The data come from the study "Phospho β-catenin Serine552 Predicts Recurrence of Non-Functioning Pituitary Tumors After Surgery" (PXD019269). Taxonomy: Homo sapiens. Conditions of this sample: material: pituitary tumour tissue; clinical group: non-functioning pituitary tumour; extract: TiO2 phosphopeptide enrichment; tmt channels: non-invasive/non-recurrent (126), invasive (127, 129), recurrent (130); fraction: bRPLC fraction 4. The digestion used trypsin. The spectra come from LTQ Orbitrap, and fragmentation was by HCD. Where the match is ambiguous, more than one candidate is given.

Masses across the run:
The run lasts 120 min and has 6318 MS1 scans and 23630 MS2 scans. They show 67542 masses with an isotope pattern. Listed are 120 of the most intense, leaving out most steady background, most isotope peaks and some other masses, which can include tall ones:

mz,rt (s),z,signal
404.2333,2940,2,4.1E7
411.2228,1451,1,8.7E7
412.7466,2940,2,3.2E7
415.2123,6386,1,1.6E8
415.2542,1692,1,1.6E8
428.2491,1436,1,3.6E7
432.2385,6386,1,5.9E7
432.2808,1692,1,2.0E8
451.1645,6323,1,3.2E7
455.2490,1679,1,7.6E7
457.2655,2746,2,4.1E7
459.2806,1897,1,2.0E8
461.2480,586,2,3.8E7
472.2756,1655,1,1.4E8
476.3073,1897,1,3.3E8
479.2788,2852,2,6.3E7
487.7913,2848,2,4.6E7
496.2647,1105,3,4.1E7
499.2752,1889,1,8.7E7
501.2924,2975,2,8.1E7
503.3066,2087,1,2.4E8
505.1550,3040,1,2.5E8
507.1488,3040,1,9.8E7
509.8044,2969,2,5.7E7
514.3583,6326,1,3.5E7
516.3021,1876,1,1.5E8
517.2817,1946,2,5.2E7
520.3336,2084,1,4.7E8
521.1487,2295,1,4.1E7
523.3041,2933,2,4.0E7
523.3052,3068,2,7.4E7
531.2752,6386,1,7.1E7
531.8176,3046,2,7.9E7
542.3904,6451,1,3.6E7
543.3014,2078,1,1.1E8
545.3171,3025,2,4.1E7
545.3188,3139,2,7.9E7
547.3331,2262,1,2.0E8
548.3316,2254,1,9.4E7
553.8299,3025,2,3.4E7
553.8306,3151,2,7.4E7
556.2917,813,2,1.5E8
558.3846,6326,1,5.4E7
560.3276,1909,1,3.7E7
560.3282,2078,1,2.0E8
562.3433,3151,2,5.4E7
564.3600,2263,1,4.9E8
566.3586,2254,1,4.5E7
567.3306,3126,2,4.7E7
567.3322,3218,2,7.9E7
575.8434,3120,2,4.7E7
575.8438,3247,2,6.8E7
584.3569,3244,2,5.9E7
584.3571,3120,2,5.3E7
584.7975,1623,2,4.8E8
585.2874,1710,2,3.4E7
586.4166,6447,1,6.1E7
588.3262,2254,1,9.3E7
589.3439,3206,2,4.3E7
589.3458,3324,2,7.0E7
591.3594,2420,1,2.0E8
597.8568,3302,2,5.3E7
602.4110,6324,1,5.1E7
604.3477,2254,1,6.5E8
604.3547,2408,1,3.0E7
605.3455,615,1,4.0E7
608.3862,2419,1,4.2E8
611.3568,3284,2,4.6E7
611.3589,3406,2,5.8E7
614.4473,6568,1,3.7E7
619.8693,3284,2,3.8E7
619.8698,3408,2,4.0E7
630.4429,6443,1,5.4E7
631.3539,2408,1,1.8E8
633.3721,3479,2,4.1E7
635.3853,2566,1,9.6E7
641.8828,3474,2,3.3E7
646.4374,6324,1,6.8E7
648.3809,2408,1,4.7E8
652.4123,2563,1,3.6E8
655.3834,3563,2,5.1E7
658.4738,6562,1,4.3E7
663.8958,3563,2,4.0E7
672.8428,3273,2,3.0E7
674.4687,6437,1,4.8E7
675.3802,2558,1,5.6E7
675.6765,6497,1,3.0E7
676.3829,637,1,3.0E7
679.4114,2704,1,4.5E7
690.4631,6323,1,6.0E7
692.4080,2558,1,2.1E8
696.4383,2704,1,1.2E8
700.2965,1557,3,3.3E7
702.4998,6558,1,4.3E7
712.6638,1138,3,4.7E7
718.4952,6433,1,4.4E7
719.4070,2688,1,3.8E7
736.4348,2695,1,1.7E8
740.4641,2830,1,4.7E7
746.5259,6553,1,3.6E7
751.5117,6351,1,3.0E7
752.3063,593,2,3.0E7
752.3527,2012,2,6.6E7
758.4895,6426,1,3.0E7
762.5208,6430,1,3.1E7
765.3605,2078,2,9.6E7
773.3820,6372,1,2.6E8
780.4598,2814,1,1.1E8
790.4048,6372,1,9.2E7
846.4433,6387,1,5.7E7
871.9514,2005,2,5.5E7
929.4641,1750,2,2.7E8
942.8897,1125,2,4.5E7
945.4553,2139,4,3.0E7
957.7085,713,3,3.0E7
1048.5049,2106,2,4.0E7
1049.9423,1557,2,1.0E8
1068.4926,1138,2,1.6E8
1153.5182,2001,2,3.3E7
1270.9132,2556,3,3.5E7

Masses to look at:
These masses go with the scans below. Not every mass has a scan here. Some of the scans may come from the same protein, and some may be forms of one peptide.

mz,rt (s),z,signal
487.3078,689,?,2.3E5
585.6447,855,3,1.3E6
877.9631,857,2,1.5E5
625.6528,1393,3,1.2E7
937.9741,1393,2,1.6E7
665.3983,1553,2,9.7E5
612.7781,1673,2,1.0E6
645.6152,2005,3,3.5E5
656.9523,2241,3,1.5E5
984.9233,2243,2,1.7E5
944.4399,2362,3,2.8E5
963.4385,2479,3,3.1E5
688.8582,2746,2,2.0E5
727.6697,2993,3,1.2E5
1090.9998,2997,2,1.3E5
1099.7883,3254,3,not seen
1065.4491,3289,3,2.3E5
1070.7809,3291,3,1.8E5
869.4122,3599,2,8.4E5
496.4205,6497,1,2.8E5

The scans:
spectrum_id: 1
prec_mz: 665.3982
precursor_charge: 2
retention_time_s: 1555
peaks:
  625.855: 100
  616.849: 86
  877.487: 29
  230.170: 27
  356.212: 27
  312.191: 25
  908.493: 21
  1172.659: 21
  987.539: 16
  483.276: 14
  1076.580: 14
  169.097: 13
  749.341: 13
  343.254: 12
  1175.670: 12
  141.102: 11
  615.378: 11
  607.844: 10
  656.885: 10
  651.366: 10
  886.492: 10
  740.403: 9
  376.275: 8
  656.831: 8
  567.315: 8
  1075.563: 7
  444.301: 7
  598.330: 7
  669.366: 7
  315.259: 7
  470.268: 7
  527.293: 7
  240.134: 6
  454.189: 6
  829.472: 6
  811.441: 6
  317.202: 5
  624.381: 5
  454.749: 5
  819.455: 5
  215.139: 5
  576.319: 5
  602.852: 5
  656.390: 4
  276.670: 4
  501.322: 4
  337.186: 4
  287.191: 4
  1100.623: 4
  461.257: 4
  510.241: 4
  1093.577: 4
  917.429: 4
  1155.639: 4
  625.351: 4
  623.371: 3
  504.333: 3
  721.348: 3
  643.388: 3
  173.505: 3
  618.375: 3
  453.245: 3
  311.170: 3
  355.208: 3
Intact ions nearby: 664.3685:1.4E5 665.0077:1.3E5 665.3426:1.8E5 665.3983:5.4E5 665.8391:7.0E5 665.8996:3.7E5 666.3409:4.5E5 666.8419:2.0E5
Fragment ions: whole tag 230.170, a1 315.259, b1 343.254, y1 376.275, b2 444.301, b3 501.322, y2 504.333, y3 618.375, p-H2O++ 656.390, p-NH3++ 656.885, y5 829.472, y6 886.492, y7 987.539
What it could be: {"[TMT6plex]-LTGPNNQK[TMT6plex]": 0.90}

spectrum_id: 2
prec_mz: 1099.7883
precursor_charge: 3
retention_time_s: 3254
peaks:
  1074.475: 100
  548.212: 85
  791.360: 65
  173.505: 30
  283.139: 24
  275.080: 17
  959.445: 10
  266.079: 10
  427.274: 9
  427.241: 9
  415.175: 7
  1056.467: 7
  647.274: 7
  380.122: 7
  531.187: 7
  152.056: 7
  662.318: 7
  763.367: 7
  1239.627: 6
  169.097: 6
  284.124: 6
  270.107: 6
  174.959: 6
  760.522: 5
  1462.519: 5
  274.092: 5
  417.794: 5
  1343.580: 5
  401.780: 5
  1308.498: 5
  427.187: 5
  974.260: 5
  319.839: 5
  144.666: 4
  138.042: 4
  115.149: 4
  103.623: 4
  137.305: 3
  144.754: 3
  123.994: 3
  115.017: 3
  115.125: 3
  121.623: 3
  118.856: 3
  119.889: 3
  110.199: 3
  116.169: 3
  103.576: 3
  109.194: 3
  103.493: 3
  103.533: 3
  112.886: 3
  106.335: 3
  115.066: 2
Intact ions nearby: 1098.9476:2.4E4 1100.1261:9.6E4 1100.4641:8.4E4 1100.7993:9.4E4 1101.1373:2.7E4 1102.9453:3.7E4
Fragment ions: int(PA) 169.097, y2 266.079, int(DPG) 270.107, int(NC[Carbamidomethyl]) 275.080, int(PAN) 283.139, int(PAD) 284.124, y3 380.122, y5-NH3 531.187, y5 548.212, y6 647.274, b4 662.318, a5 763.367, b5 791.360, b7 959.445, b8-H2O 1056.467, b8 1074.475, b11 1343.580
What it could be: {"[TMT6plex]-ESESEPADPGDVEEEEM[Oxidation]DSITEVPANC[Carbamidomethyl]S": 0.75, "[TMT6plex]-ESESEPADP[Oxidation]GDVEEEEMDSITEVPANC[Carbamidomethyl]S": 0.10}

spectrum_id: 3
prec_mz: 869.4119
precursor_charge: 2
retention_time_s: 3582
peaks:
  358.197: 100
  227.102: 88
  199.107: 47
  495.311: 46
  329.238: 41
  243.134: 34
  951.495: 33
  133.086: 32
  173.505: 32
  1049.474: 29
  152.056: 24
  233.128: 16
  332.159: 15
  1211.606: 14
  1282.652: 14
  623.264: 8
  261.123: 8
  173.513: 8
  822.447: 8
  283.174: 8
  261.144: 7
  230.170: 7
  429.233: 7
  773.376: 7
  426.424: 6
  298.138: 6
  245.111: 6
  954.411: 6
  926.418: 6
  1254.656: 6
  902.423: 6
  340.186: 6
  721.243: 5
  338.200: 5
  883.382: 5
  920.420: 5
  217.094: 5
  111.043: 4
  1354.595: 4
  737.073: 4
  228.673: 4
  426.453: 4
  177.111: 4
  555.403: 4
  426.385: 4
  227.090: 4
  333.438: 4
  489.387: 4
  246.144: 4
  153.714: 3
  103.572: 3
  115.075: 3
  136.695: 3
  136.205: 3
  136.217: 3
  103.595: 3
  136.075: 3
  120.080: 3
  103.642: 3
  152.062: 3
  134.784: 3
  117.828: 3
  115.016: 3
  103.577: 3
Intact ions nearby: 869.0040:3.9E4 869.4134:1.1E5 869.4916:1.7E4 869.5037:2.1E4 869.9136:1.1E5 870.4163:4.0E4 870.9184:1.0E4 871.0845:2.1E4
Fragment ions: imm. Y 136.075, int(PT) 199.107, int(EP) 227.102, whole tag 230.170, int(PY-CO) 233.128, y2-H2O 243.134, int(PY) 261.123, y2 261.144, int(APE) 298.138, b1 329.238, int(PYA) 332.159, y3-H2O 340.186, y3 358.197, y4 429.233, b3-H3PO4 495.311, int(PS[Phospho]PTEE) 721.243, b5-H2O 773.376, b6-H3PO4 822.447, b6-H2O 902.423, b7-H3PO4 951.495, b7 1049.474, b9-H3PO4 1211.606, b10-H3PO4 1282.652
What it could be: {"[TMT6plex]-VPS[Phospho]PTEEPYAPEL": 0.99}

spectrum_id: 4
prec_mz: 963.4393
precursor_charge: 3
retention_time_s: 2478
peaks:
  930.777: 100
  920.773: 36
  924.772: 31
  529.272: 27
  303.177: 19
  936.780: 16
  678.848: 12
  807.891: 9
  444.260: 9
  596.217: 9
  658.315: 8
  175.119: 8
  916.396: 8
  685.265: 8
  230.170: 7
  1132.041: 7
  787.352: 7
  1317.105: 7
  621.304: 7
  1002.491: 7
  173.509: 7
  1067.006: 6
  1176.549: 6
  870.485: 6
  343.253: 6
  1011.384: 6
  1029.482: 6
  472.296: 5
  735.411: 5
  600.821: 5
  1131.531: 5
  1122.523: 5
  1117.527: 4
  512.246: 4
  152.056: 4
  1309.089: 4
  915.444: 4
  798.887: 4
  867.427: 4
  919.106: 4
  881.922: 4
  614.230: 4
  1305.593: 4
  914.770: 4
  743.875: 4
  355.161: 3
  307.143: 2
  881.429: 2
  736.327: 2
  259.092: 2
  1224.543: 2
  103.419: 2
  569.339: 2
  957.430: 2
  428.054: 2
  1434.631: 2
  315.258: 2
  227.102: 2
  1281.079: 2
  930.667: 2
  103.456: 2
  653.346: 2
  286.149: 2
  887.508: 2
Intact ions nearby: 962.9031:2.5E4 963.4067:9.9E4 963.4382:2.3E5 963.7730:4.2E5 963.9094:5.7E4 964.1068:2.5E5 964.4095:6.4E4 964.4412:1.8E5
Fragment ions: y1 175.119, int(EP) 227.102, whole tag 230.170, int(EE) 259.092, y2-NH3 286.149, y2 303.177, a1 315.258, b1 343.253, int(PEQ) 355.161, b6++ 444.260, b2 472.296, y4-NH3 512.246, y4 529.272, b9++ 600.821, y5 658.315, b11-H3PO4++ 678.848, y6 787.352, b13-H3PO4++ 807.891, b6-NH3 870.485, b14-H3PO4++ 881.429, b6 887.508, y7 916.396, p-H3PO4+++ 930.777, p-H2O+++ 957.430, b16-H3PO4++ 1002.491, y8 1029.482, b17-H3PO4++ 1067.006, b18-H3PO4++ 1131.531, b18-H3PO4++ isotope 1132.041, y9 1176.549, y21-H3PO4++ 1224.543, y10 1305.593, y11 1434.631
What it could be: {"[TMT6plex]-LESTARPSESS[Phospho]EEFLEEEPEQR": 0.60, "[TMT6plex]-LESTARPSES[Phospho]SEEFLEEEPEQR": 0.30}

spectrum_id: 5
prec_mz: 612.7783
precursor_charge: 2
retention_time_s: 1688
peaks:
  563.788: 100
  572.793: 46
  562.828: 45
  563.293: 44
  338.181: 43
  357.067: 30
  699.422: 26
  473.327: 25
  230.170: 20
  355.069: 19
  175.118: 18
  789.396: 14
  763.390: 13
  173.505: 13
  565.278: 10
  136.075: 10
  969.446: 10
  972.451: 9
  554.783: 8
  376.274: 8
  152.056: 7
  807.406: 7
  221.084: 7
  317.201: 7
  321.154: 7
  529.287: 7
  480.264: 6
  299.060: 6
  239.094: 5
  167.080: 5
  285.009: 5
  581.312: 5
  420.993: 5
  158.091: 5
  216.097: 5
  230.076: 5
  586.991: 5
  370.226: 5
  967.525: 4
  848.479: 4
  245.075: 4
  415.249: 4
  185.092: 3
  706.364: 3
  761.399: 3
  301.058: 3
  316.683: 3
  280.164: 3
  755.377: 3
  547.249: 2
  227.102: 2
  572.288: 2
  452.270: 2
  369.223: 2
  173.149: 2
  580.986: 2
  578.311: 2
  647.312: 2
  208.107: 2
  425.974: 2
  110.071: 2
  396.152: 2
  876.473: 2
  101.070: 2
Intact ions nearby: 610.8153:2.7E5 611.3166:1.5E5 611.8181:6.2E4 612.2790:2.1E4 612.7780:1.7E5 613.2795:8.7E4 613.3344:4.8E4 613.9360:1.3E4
Fragment ions: imm. Y 136.075, y1-NH3 158.091, y1 175.118, whole tag 230.170, b1 317.201, y2-NH3 321.154, y2 338.181, a2 452.270, b2 480.264, y4-NH3 547.249, b3-H3PO4 563.293, p-H3PO4++ 563.788, y5-H3PO4 647.312, b5-H3PO4 789.396
What it could be: {"[TMT6plex]-SYT[Phospho]PEYR": 0.95}

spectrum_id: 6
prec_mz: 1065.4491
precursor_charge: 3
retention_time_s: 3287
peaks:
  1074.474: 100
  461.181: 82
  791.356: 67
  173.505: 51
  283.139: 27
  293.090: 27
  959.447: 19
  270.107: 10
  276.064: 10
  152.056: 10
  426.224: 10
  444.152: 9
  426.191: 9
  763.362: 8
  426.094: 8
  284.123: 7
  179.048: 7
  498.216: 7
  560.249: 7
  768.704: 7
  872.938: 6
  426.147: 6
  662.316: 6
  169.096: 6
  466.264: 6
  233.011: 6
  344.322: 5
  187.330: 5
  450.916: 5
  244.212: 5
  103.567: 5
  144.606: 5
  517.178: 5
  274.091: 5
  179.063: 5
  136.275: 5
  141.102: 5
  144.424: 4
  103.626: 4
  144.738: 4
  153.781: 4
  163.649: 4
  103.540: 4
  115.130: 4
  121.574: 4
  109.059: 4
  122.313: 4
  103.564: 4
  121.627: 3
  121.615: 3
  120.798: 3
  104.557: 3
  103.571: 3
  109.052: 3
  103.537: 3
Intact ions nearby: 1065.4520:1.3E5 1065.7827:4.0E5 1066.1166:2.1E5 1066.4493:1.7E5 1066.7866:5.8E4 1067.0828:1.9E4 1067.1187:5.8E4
Fragment ions: int(PA-CO) 141.102, int(PA) 169.096, y1 179.048, int(DPG) 270.107, y2-NH3 276.064, int(PAN) 283.139, int(PAD) 284.123, y2 293.090, y4-NH3 444.152, y4 461.181, int(PGDVE) 498.216, int(EEEE) 517.178, y5 560.249, b4 662.316, a5 763.362, b5 791.356, b7 959.447, b8 1074.474
What it could be: {"[TMT6plex]-ESESEPADPGDVEEEEMDSITEVPANC[Carbamidomethyl]": 0.90}

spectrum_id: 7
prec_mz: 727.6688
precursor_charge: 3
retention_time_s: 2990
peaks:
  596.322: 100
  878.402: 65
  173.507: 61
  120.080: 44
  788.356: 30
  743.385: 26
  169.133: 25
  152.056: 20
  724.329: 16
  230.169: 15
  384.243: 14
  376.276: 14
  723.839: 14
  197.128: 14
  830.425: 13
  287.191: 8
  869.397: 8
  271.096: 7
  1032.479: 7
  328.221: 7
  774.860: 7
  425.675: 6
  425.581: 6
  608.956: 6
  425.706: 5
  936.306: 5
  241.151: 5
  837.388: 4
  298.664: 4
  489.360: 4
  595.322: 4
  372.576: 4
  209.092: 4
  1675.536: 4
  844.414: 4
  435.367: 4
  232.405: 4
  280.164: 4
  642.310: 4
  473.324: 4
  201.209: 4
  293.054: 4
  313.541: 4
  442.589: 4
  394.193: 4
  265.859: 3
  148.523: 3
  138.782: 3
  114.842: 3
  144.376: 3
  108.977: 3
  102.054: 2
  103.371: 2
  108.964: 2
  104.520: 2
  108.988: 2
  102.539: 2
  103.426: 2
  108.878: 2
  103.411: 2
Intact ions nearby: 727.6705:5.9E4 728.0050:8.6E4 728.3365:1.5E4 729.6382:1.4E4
Fragment ions: imm. E 102.054, imm. F 120.080, int(PV-CO) 169.133, int(PV) 197.128, whole tag 230.169, b1 287.191, y3 328.221, b2 384.243, b4 596.322, b11++ 723.839, b5 743.385, b12++ 788.356, b6 830.425, b14-H3PO4++ 878.402, b8 1032.479
What it could be: {"[TMT6plex]-GPPDFSSDEEREPT[Phospho]PVL": 0.99}

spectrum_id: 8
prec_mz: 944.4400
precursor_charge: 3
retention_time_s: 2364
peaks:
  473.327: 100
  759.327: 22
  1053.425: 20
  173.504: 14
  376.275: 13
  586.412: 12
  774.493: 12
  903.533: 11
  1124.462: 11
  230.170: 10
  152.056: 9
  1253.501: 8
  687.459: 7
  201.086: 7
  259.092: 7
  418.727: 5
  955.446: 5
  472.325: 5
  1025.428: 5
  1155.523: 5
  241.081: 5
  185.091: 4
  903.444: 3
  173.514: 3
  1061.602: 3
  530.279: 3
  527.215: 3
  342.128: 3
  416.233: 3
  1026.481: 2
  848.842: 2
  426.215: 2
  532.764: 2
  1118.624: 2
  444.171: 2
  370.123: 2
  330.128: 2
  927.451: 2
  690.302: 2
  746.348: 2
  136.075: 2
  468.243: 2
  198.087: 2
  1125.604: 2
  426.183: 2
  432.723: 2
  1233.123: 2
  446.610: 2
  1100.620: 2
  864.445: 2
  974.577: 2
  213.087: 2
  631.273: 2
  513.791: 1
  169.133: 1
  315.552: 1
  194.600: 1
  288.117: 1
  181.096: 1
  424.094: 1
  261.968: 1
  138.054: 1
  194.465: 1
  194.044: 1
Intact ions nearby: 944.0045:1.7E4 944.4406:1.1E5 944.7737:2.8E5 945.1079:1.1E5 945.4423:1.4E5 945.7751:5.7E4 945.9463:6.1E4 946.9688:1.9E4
Fragment ions: int(AE) 201.086, whole tag 230.170, int(EE-H2O) 241.081, int(EE) 259.092, int(SAE) 288.117, int(AEE) 330.128, y1 376.275, b2 416.233, y2 473.327, b3 530.279, y3 586.412, y4 687.459, b4 690.302, b5-H3PO4 759.327, y5 774.493, y6 903.533, b7-H3PO4 955.446, y7 974.577, a7 1025.428, b8-H3PO4 1026.481, b7 1053.425, y8 1061.602, y9-H2O 1100.620, y9 1118.624, b8 1124.462, b9-H3PO4 1155.523, b9 1253.501
What it could be: {"[TMT6plex]-ADNC[Carbamidomethyl]S[Phospho]PVAEEETTGSAESTLPK[TMT6plex]": 0.99}

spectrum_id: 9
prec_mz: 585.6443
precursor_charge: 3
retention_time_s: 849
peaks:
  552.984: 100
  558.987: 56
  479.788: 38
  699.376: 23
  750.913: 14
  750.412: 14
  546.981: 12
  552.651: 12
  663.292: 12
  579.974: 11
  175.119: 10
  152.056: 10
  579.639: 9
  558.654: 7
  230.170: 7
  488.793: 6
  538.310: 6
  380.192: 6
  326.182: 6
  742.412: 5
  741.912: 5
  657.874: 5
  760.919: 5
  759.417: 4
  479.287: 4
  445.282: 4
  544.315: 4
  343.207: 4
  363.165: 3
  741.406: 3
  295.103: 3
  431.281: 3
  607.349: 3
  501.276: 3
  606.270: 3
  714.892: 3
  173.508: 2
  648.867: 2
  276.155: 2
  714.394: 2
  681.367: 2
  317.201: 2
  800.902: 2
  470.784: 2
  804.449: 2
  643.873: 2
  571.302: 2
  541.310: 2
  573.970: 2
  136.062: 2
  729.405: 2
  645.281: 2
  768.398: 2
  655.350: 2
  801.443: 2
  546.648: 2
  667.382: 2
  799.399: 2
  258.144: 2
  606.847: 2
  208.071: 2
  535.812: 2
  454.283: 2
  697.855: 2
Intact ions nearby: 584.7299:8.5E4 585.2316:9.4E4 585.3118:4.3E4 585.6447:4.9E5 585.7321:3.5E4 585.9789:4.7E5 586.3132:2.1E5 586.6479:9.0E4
Fragment ions: y1 175.119, whole tag 230.170, b1 317.201, y3-NH3 326.182, y3 343.207, b4++ 445.282, b5-H3PO4++ 479.788, y5 501.276, p-H3PO4+++ 552.984, p-H2O+++ 579.639, p-H2O+++ isotope 579.974, y10-H3PO4++ 606.847, b8-H3PO4++ 607.349, b9-H3PO4++ 657.874, y7-H2O 681.367, b9-H2O++ 697.855, y7 699.376, b11-H3PO4++ 741.912, b11-H3PO4++ isotope 742.412, y8-H3PO4 768.398
What it could be: {"[TMT6plex]-SQSK[TMT6plex]S[Phospho]PTGTPAR": 0.98}

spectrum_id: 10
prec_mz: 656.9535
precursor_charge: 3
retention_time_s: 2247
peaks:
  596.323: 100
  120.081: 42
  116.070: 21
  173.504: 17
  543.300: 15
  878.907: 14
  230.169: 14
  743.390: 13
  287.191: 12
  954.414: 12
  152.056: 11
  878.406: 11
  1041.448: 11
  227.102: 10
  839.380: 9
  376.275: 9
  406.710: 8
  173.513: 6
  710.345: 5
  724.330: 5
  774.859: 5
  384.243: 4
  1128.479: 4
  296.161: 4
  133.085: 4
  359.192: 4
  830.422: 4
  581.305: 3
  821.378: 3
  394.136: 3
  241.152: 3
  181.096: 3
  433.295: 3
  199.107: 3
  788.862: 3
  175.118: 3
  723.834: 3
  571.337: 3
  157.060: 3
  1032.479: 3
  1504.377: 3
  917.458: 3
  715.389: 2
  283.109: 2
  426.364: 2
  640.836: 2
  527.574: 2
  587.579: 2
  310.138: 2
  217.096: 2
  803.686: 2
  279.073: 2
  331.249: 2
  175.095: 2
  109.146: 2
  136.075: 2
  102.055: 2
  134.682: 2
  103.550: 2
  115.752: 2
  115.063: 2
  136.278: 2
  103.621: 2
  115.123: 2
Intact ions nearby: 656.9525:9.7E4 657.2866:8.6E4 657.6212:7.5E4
Relative to scan 7, this peptide measures about 212.15 Da lighter. Shared peaks include that scan's b1, b2, b4, b5, b6, b8 and b11++. Shifted by that mass: that scan's y3 to 116.070 (y1 here).
Fragment ions: imm. E 102.055, y1 116.070, imm. F 120.081, y2-H3PO4 199.107, int(EP) 227.102, whole tag 230.169, y2-H2O 279.073, b1 287.191, y3-H3PO4 296.161, int(PPD) 310.138, b2 384.243, y3 394.136, y5-H3PO4 581.305, b4 596.323, y6-H3PO4 710.345, b11++ 723.834, b11++ isotope 724.330, b5 743.390, b6 830.422, y7-H3PO4 839.380, b14-H3PO4++ 878.406, b14-H3PO4++ isotope 878.907, b7 917.458, y8-H3PO4 954.414, b8 1032.479, y9-H3PO4 1041.448, y10-H3PO4 1128.479
What it could be: {"[TMT6plex]-GPPDFSSDEEREPT[Phospho]P": 0.99}

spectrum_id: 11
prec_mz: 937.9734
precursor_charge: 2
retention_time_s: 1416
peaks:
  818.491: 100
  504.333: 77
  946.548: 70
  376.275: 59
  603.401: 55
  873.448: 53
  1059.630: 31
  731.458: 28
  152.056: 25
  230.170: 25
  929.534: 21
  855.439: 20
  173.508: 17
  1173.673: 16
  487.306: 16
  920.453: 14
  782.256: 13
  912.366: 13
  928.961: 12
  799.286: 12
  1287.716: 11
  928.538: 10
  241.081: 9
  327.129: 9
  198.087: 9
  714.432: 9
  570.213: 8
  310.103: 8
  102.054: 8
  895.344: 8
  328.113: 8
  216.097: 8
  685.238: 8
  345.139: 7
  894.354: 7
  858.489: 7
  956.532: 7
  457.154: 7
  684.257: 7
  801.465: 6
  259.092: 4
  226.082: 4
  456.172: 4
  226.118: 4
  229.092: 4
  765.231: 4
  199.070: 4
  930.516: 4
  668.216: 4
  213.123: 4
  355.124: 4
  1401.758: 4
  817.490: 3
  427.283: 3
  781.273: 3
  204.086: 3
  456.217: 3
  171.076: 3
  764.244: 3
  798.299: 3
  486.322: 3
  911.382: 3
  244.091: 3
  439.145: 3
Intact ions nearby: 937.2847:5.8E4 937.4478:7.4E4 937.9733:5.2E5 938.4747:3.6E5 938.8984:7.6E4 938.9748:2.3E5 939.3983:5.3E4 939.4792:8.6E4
Fragment ions: imm. E 102.054, b2-H2O 198.087, b2-NH3 199.070, b2 216.097, int(EN-H2O) 226.082, int(NN) 229.092, whole tag 230.170, int(EE-H2O) 241.081, int(EN) 244.091, int(EE) 259.092, b3-H2O 327.129, b3-NH3 328.113, b3 345.139, y1 376.275, b4-H2O 456.172, int(NNNL) 456.217, b4-NH3 457.154, y2-H2O 486.322, y2-NH3 487.306, y2 504.333, b5-H2O 570.213, y3 603.401, b6-H2O 684.257, b6-NH3 685.238, y4-NH3 714.432, y4 731.458, b7-H2O 798.299, b7-NH3 799.286, y5-NH3 801.465, y5 818.491, b8-H2O 911.382, b8-NH3 912.366, y6-H2O 928.538, p-H2O++ 928.961, y6 946.548, y7 1059.630, y8 1173.673, y9 1287.716, y10 1401.758
What it could be: {"QSEENNNLQSQVQK[TMT6plex]": 0.99}

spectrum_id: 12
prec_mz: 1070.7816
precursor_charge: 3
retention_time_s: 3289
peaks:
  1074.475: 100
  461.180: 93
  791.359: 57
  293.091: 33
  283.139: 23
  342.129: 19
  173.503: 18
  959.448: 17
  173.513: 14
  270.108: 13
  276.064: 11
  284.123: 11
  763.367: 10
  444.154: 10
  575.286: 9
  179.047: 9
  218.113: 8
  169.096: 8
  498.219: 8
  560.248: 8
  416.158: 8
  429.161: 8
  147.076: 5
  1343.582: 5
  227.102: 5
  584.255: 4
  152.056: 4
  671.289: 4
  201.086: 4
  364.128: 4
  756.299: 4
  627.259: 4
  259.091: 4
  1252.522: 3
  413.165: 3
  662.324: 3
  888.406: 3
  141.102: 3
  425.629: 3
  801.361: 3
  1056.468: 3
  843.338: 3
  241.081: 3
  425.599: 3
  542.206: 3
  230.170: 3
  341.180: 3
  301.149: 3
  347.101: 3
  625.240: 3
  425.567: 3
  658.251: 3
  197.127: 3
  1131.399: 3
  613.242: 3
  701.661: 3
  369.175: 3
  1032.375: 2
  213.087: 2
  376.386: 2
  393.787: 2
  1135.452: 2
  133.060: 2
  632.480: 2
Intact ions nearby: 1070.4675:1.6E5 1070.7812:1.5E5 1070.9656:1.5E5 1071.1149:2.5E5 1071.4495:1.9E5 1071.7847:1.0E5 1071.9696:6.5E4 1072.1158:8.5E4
Against scan 6, the neutral mass is about 16.00 Da heavier. Shared peaks include scan 6's b4, b5, b7, b8, y1, y2, y4 and y5.
Fragment ions: int(PA-CO) 141.102, int(PA) 169.096, y1 179.047, int(VP) 197.127, int(DP) 213.087, int(EP) 227.102, whole tag 230.170, int(EE-H2O) 241.081, int(EE) 259.091, int(DPG) 270.108, y2-NH3 276.064, int(PAN) 283.139, int(PAD) 284.123, y2 293.091, y3-NH3 347.101, y3 364.128, int(PGDV) 369.175, int(EPAD) 413.165, y4-NH3 444.154, y4 461.180, int(PGDVE) 498.219, y5 560.248, b3 575.286, int(PGDVEE) 627.259, b4 662.324, a5 763.367, b5 791.359, b6 888.406, b7 959.448, b8-H2O 1056.468, b8 1074.475, y11 1252.522, b11 1343.582
What it could be: {"[TMT6plex]-ESESEPADPGDVEEEEM[Oxidation]DSITEVPANC[Carbamidomethyl]": 0.95}

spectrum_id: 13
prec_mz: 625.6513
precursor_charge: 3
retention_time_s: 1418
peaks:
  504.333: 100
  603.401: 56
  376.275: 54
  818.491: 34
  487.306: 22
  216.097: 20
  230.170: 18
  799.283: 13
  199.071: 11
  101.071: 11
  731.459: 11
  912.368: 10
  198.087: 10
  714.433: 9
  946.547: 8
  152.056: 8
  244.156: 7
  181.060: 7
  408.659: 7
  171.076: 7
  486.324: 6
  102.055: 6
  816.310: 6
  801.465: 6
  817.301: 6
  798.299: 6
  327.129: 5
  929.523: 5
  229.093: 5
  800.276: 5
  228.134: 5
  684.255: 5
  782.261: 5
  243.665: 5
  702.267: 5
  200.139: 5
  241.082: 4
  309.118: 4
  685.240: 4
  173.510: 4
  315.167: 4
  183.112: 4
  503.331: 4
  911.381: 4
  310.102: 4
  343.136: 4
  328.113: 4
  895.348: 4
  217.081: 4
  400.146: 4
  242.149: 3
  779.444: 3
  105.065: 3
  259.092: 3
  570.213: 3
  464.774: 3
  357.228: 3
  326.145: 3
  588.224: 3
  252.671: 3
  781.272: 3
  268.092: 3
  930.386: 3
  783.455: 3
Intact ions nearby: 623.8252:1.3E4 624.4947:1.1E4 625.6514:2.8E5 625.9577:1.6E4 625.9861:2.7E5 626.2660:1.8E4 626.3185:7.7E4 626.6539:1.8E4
The same neutral mass as scan 11, at another charge and at about the same time. Recurring here: that scan's b2, y1, y2, y3, y4, y5 and y6.
Fragment ions: a1 101.071, imm. E 102.055, b2-H2O 198.087, b2-NH3 199.071, int(NL-CO) 200.139, b2 216.097, int(SE) 217.081, int(NL) 228.134, int(NN) 229.093, whole tag 230.170, int(EE-H2O) 241.082, int(LQ) 242.149, y2-NH3++ 244.156, y2++ 252.671, int(EE) 259.092, int(SQV) 315.167, b3-H2O 327.129, b3-NH3 328.113, int(NNN) 343.136, y1 376.275, y6-H2O++ 464.774, y2-H2O 486.324, y2-NH3 487.306, y2 504.333, b5-H2O 570.213, b5 588.224, y3 603.401, b6-H2O 684.255, b6-NH3 685.240, b6 702.267, y4-NH3 714.433, y4 731.459, b7-H2O 798.299, b7-NH3 799.283, y5-NH3 801.465, b7 816.310, y5 818.491, b8-H2O 911.381, b8-NH3 912.368, y6-NH3 929.523, y6 946.547
What it could be: {"QSEENNNLQSQVQK[TMT6plex]": 0.99}

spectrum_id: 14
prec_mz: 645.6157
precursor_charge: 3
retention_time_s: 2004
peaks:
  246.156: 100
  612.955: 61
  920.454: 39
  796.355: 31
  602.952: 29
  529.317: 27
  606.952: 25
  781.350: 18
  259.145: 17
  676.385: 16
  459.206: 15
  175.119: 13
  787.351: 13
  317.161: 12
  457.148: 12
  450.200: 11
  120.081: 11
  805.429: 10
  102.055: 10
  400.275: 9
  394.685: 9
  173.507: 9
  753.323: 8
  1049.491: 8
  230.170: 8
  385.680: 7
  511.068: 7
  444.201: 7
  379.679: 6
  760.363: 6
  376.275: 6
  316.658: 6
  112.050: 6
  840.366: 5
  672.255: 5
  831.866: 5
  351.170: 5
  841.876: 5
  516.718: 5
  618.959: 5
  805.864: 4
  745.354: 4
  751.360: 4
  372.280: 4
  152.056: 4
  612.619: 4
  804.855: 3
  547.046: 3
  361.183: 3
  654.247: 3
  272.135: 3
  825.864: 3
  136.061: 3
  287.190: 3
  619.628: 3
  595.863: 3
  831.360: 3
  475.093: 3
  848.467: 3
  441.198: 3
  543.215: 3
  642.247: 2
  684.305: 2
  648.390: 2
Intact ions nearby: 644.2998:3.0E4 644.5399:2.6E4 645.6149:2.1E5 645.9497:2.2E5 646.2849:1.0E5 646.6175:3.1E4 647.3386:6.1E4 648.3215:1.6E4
Fragment ions: imm. E 102.055, imm. F 120.081, y1 175.119, whole tag 230.170, y2 246.156, y4++ 259.145, int(DR) 272.135, b1 287.190, y5++ 316.658, y6-H3PO4++ 351.170, y3 361.183, a2 372.280, y7-H3PO4++ 394.685, b2 400.275, y8-H3PO4++ 459.206, y9-H3PO4++ 516.718, b3 529.317, p-H3PO4+++ 612.955, a4 648.390, b4 676.385, b12-H3PO4++ 796.355, b5 805.429, b13-H3PO4++ 831.866, b6 920.454, b7 1049.491
What it could be: {"[TMT6plex]-GIEFEDESS[Phospho]DRDAR": 0.85, "[TMT6plex]-GIEFEDES[Phospho]SDRDAR": 0.10}

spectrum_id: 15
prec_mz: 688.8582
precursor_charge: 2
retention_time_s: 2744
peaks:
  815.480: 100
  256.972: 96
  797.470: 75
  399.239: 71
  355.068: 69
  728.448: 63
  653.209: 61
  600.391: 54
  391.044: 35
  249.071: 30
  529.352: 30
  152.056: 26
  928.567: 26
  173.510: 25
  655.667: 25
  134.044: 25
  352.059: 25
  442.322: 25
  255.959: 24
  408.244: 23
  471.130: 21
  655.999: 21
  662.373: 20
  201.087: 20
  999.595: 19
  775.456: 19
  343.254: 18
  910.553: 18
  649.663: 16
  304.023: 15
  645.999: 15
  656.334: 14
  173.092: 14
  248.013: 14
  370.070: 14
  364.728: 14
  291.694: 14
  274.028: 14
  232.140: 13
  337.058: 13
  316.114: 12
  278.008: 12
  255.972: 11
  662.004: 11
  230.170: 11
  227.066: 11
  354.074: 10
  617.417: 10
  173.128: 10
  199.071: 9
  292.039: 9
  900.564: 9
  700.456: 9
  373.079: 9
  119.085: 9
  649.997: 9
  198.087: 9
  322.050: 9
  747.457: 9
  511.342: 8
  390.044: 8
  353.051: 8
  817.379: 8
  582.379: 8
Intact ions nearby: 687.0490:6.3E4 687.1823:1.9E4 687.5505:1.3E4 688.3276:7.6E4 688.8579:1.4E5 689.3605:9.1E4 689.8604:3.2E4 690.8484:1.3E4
Fragment ions: y1 134.044, whole tag 230.170, y2 249.071, int(AED) 316.114, b1 343.254, b2 442.322, b3-H2O 511.342, b3 529.352, b4-H2O 582.379, b4 600.391, a5 700.456, b5 728.448, b6-H2O 797.470, b6 815.480, a7 900.564, b7-H2O 910.553, b7 928.567, b8 999.595
What it could be: {"[TMT6plex]-IVSAQSLAEDD": 0.99}

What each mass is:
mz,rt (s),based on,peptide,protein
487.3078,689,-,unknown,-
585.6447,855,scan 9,[TMT6plex]-SQSK[TMT6plex]S[Phospho]PTGTPAR,TRA2A
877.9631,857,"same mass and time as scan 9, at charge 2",[TMT6plex]-SQSK[TMT6plex]S[Phospho]PTGTPAR,TRA2A
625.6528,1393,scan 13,QSEENNNLQSQVQK[TMT6plex],PEG10 (or a close relative)
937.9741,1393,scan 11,QSEENNNLQSQVQK[TMT6plex],PEG10 (or a close relative)
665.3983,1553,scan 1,[TMT6plex]-LTGPNNQK[TMT6plex],SCG2
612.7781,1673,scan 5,[TMT6plex]-SYT[Phospho]PEYR,TRA2A
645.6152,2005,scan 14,[TMT6plex]-GIEFEDESS[Phospho]DRDAR (site uncertain),FAM169A
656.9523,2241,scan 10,[TMT6plex]-GPPDFSSDEEREPT[Phospho]P,TMPO
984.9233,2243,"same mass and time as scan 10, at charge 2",[TMT6plex]-GPPDFSSDEEREPT[Phospho]P,TMPO
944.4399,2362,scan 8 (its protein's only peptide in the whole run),[TMT6plex]-ADNC[Carbamidomethyl]S[Phospho]PVAEEETTGSAESTLPK[TMT6plex],TANC1 (rests on one peptide)
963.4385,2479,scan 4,[TMT6plex]-LESTARPSESS[Phospho]EEFLEEEPEQR (site uncertain),FAM169A
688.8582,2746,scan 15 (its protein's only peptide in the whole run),[TMT6plex]-IVSAQSLAEDD,TOMM20 (rests on one peptide)
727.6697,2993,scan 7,[TMT6plex]-GPPDFSSDEEREPT[Phospho]PVL,TMPO
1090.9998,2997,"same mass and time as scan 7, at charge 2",[TMT6plex]-GPPDFSSDEEREPT[Phospho]PVL,TMPO
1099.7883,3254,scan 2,[TMT6plex]-ESESEPADPGDVEEEEM[Oxidation]DSITEVPANC[Carbamidomethyl]S (site uncertain),AKAP13
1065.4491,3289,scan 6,[TMT6plex]-ESESEPADPGDVEEEEMDSITEVPANC[Carbamidomethyl],AKAP13
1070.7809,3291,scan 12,[TMT6plex]-ESESEPADPGDVEEEEM[Oxidation]DSITEVPANC[Carbamidomethyl],AKAP13
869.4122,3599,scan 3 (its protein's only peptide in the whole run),[TMT6plex]-VPS[Phospho]PTEEPYAPEL,MFSD5 (rests on one peptide)
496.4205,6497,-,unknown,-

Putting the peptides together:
- Scans 2, 6 and 12: 2 peptides of A-kinase anchor protein 13 (AKAP13, Q12802). These scans cover residues 1522-1549 of its 2813 residues.
- Scans 4 and 14: 2 peptides of Soluble lamin-associated protein of 75 kDa (FAM169A, Q9Y6X4). These scans cover residues 369-404 of its 670 residues.
- Scans 5 and 9: 2 peptides of Transformer-2 protein homolog alpha (TRA2A, Q13595). These scans cover residues 16-27 and 86-92 of its 282 residues.
- Scans 7 and 10: 2 peptides of Lamina-associated polypeptide 2, isoform alpha (TMPO, P42166). These scans cover residues 61-77 of its 694 residues.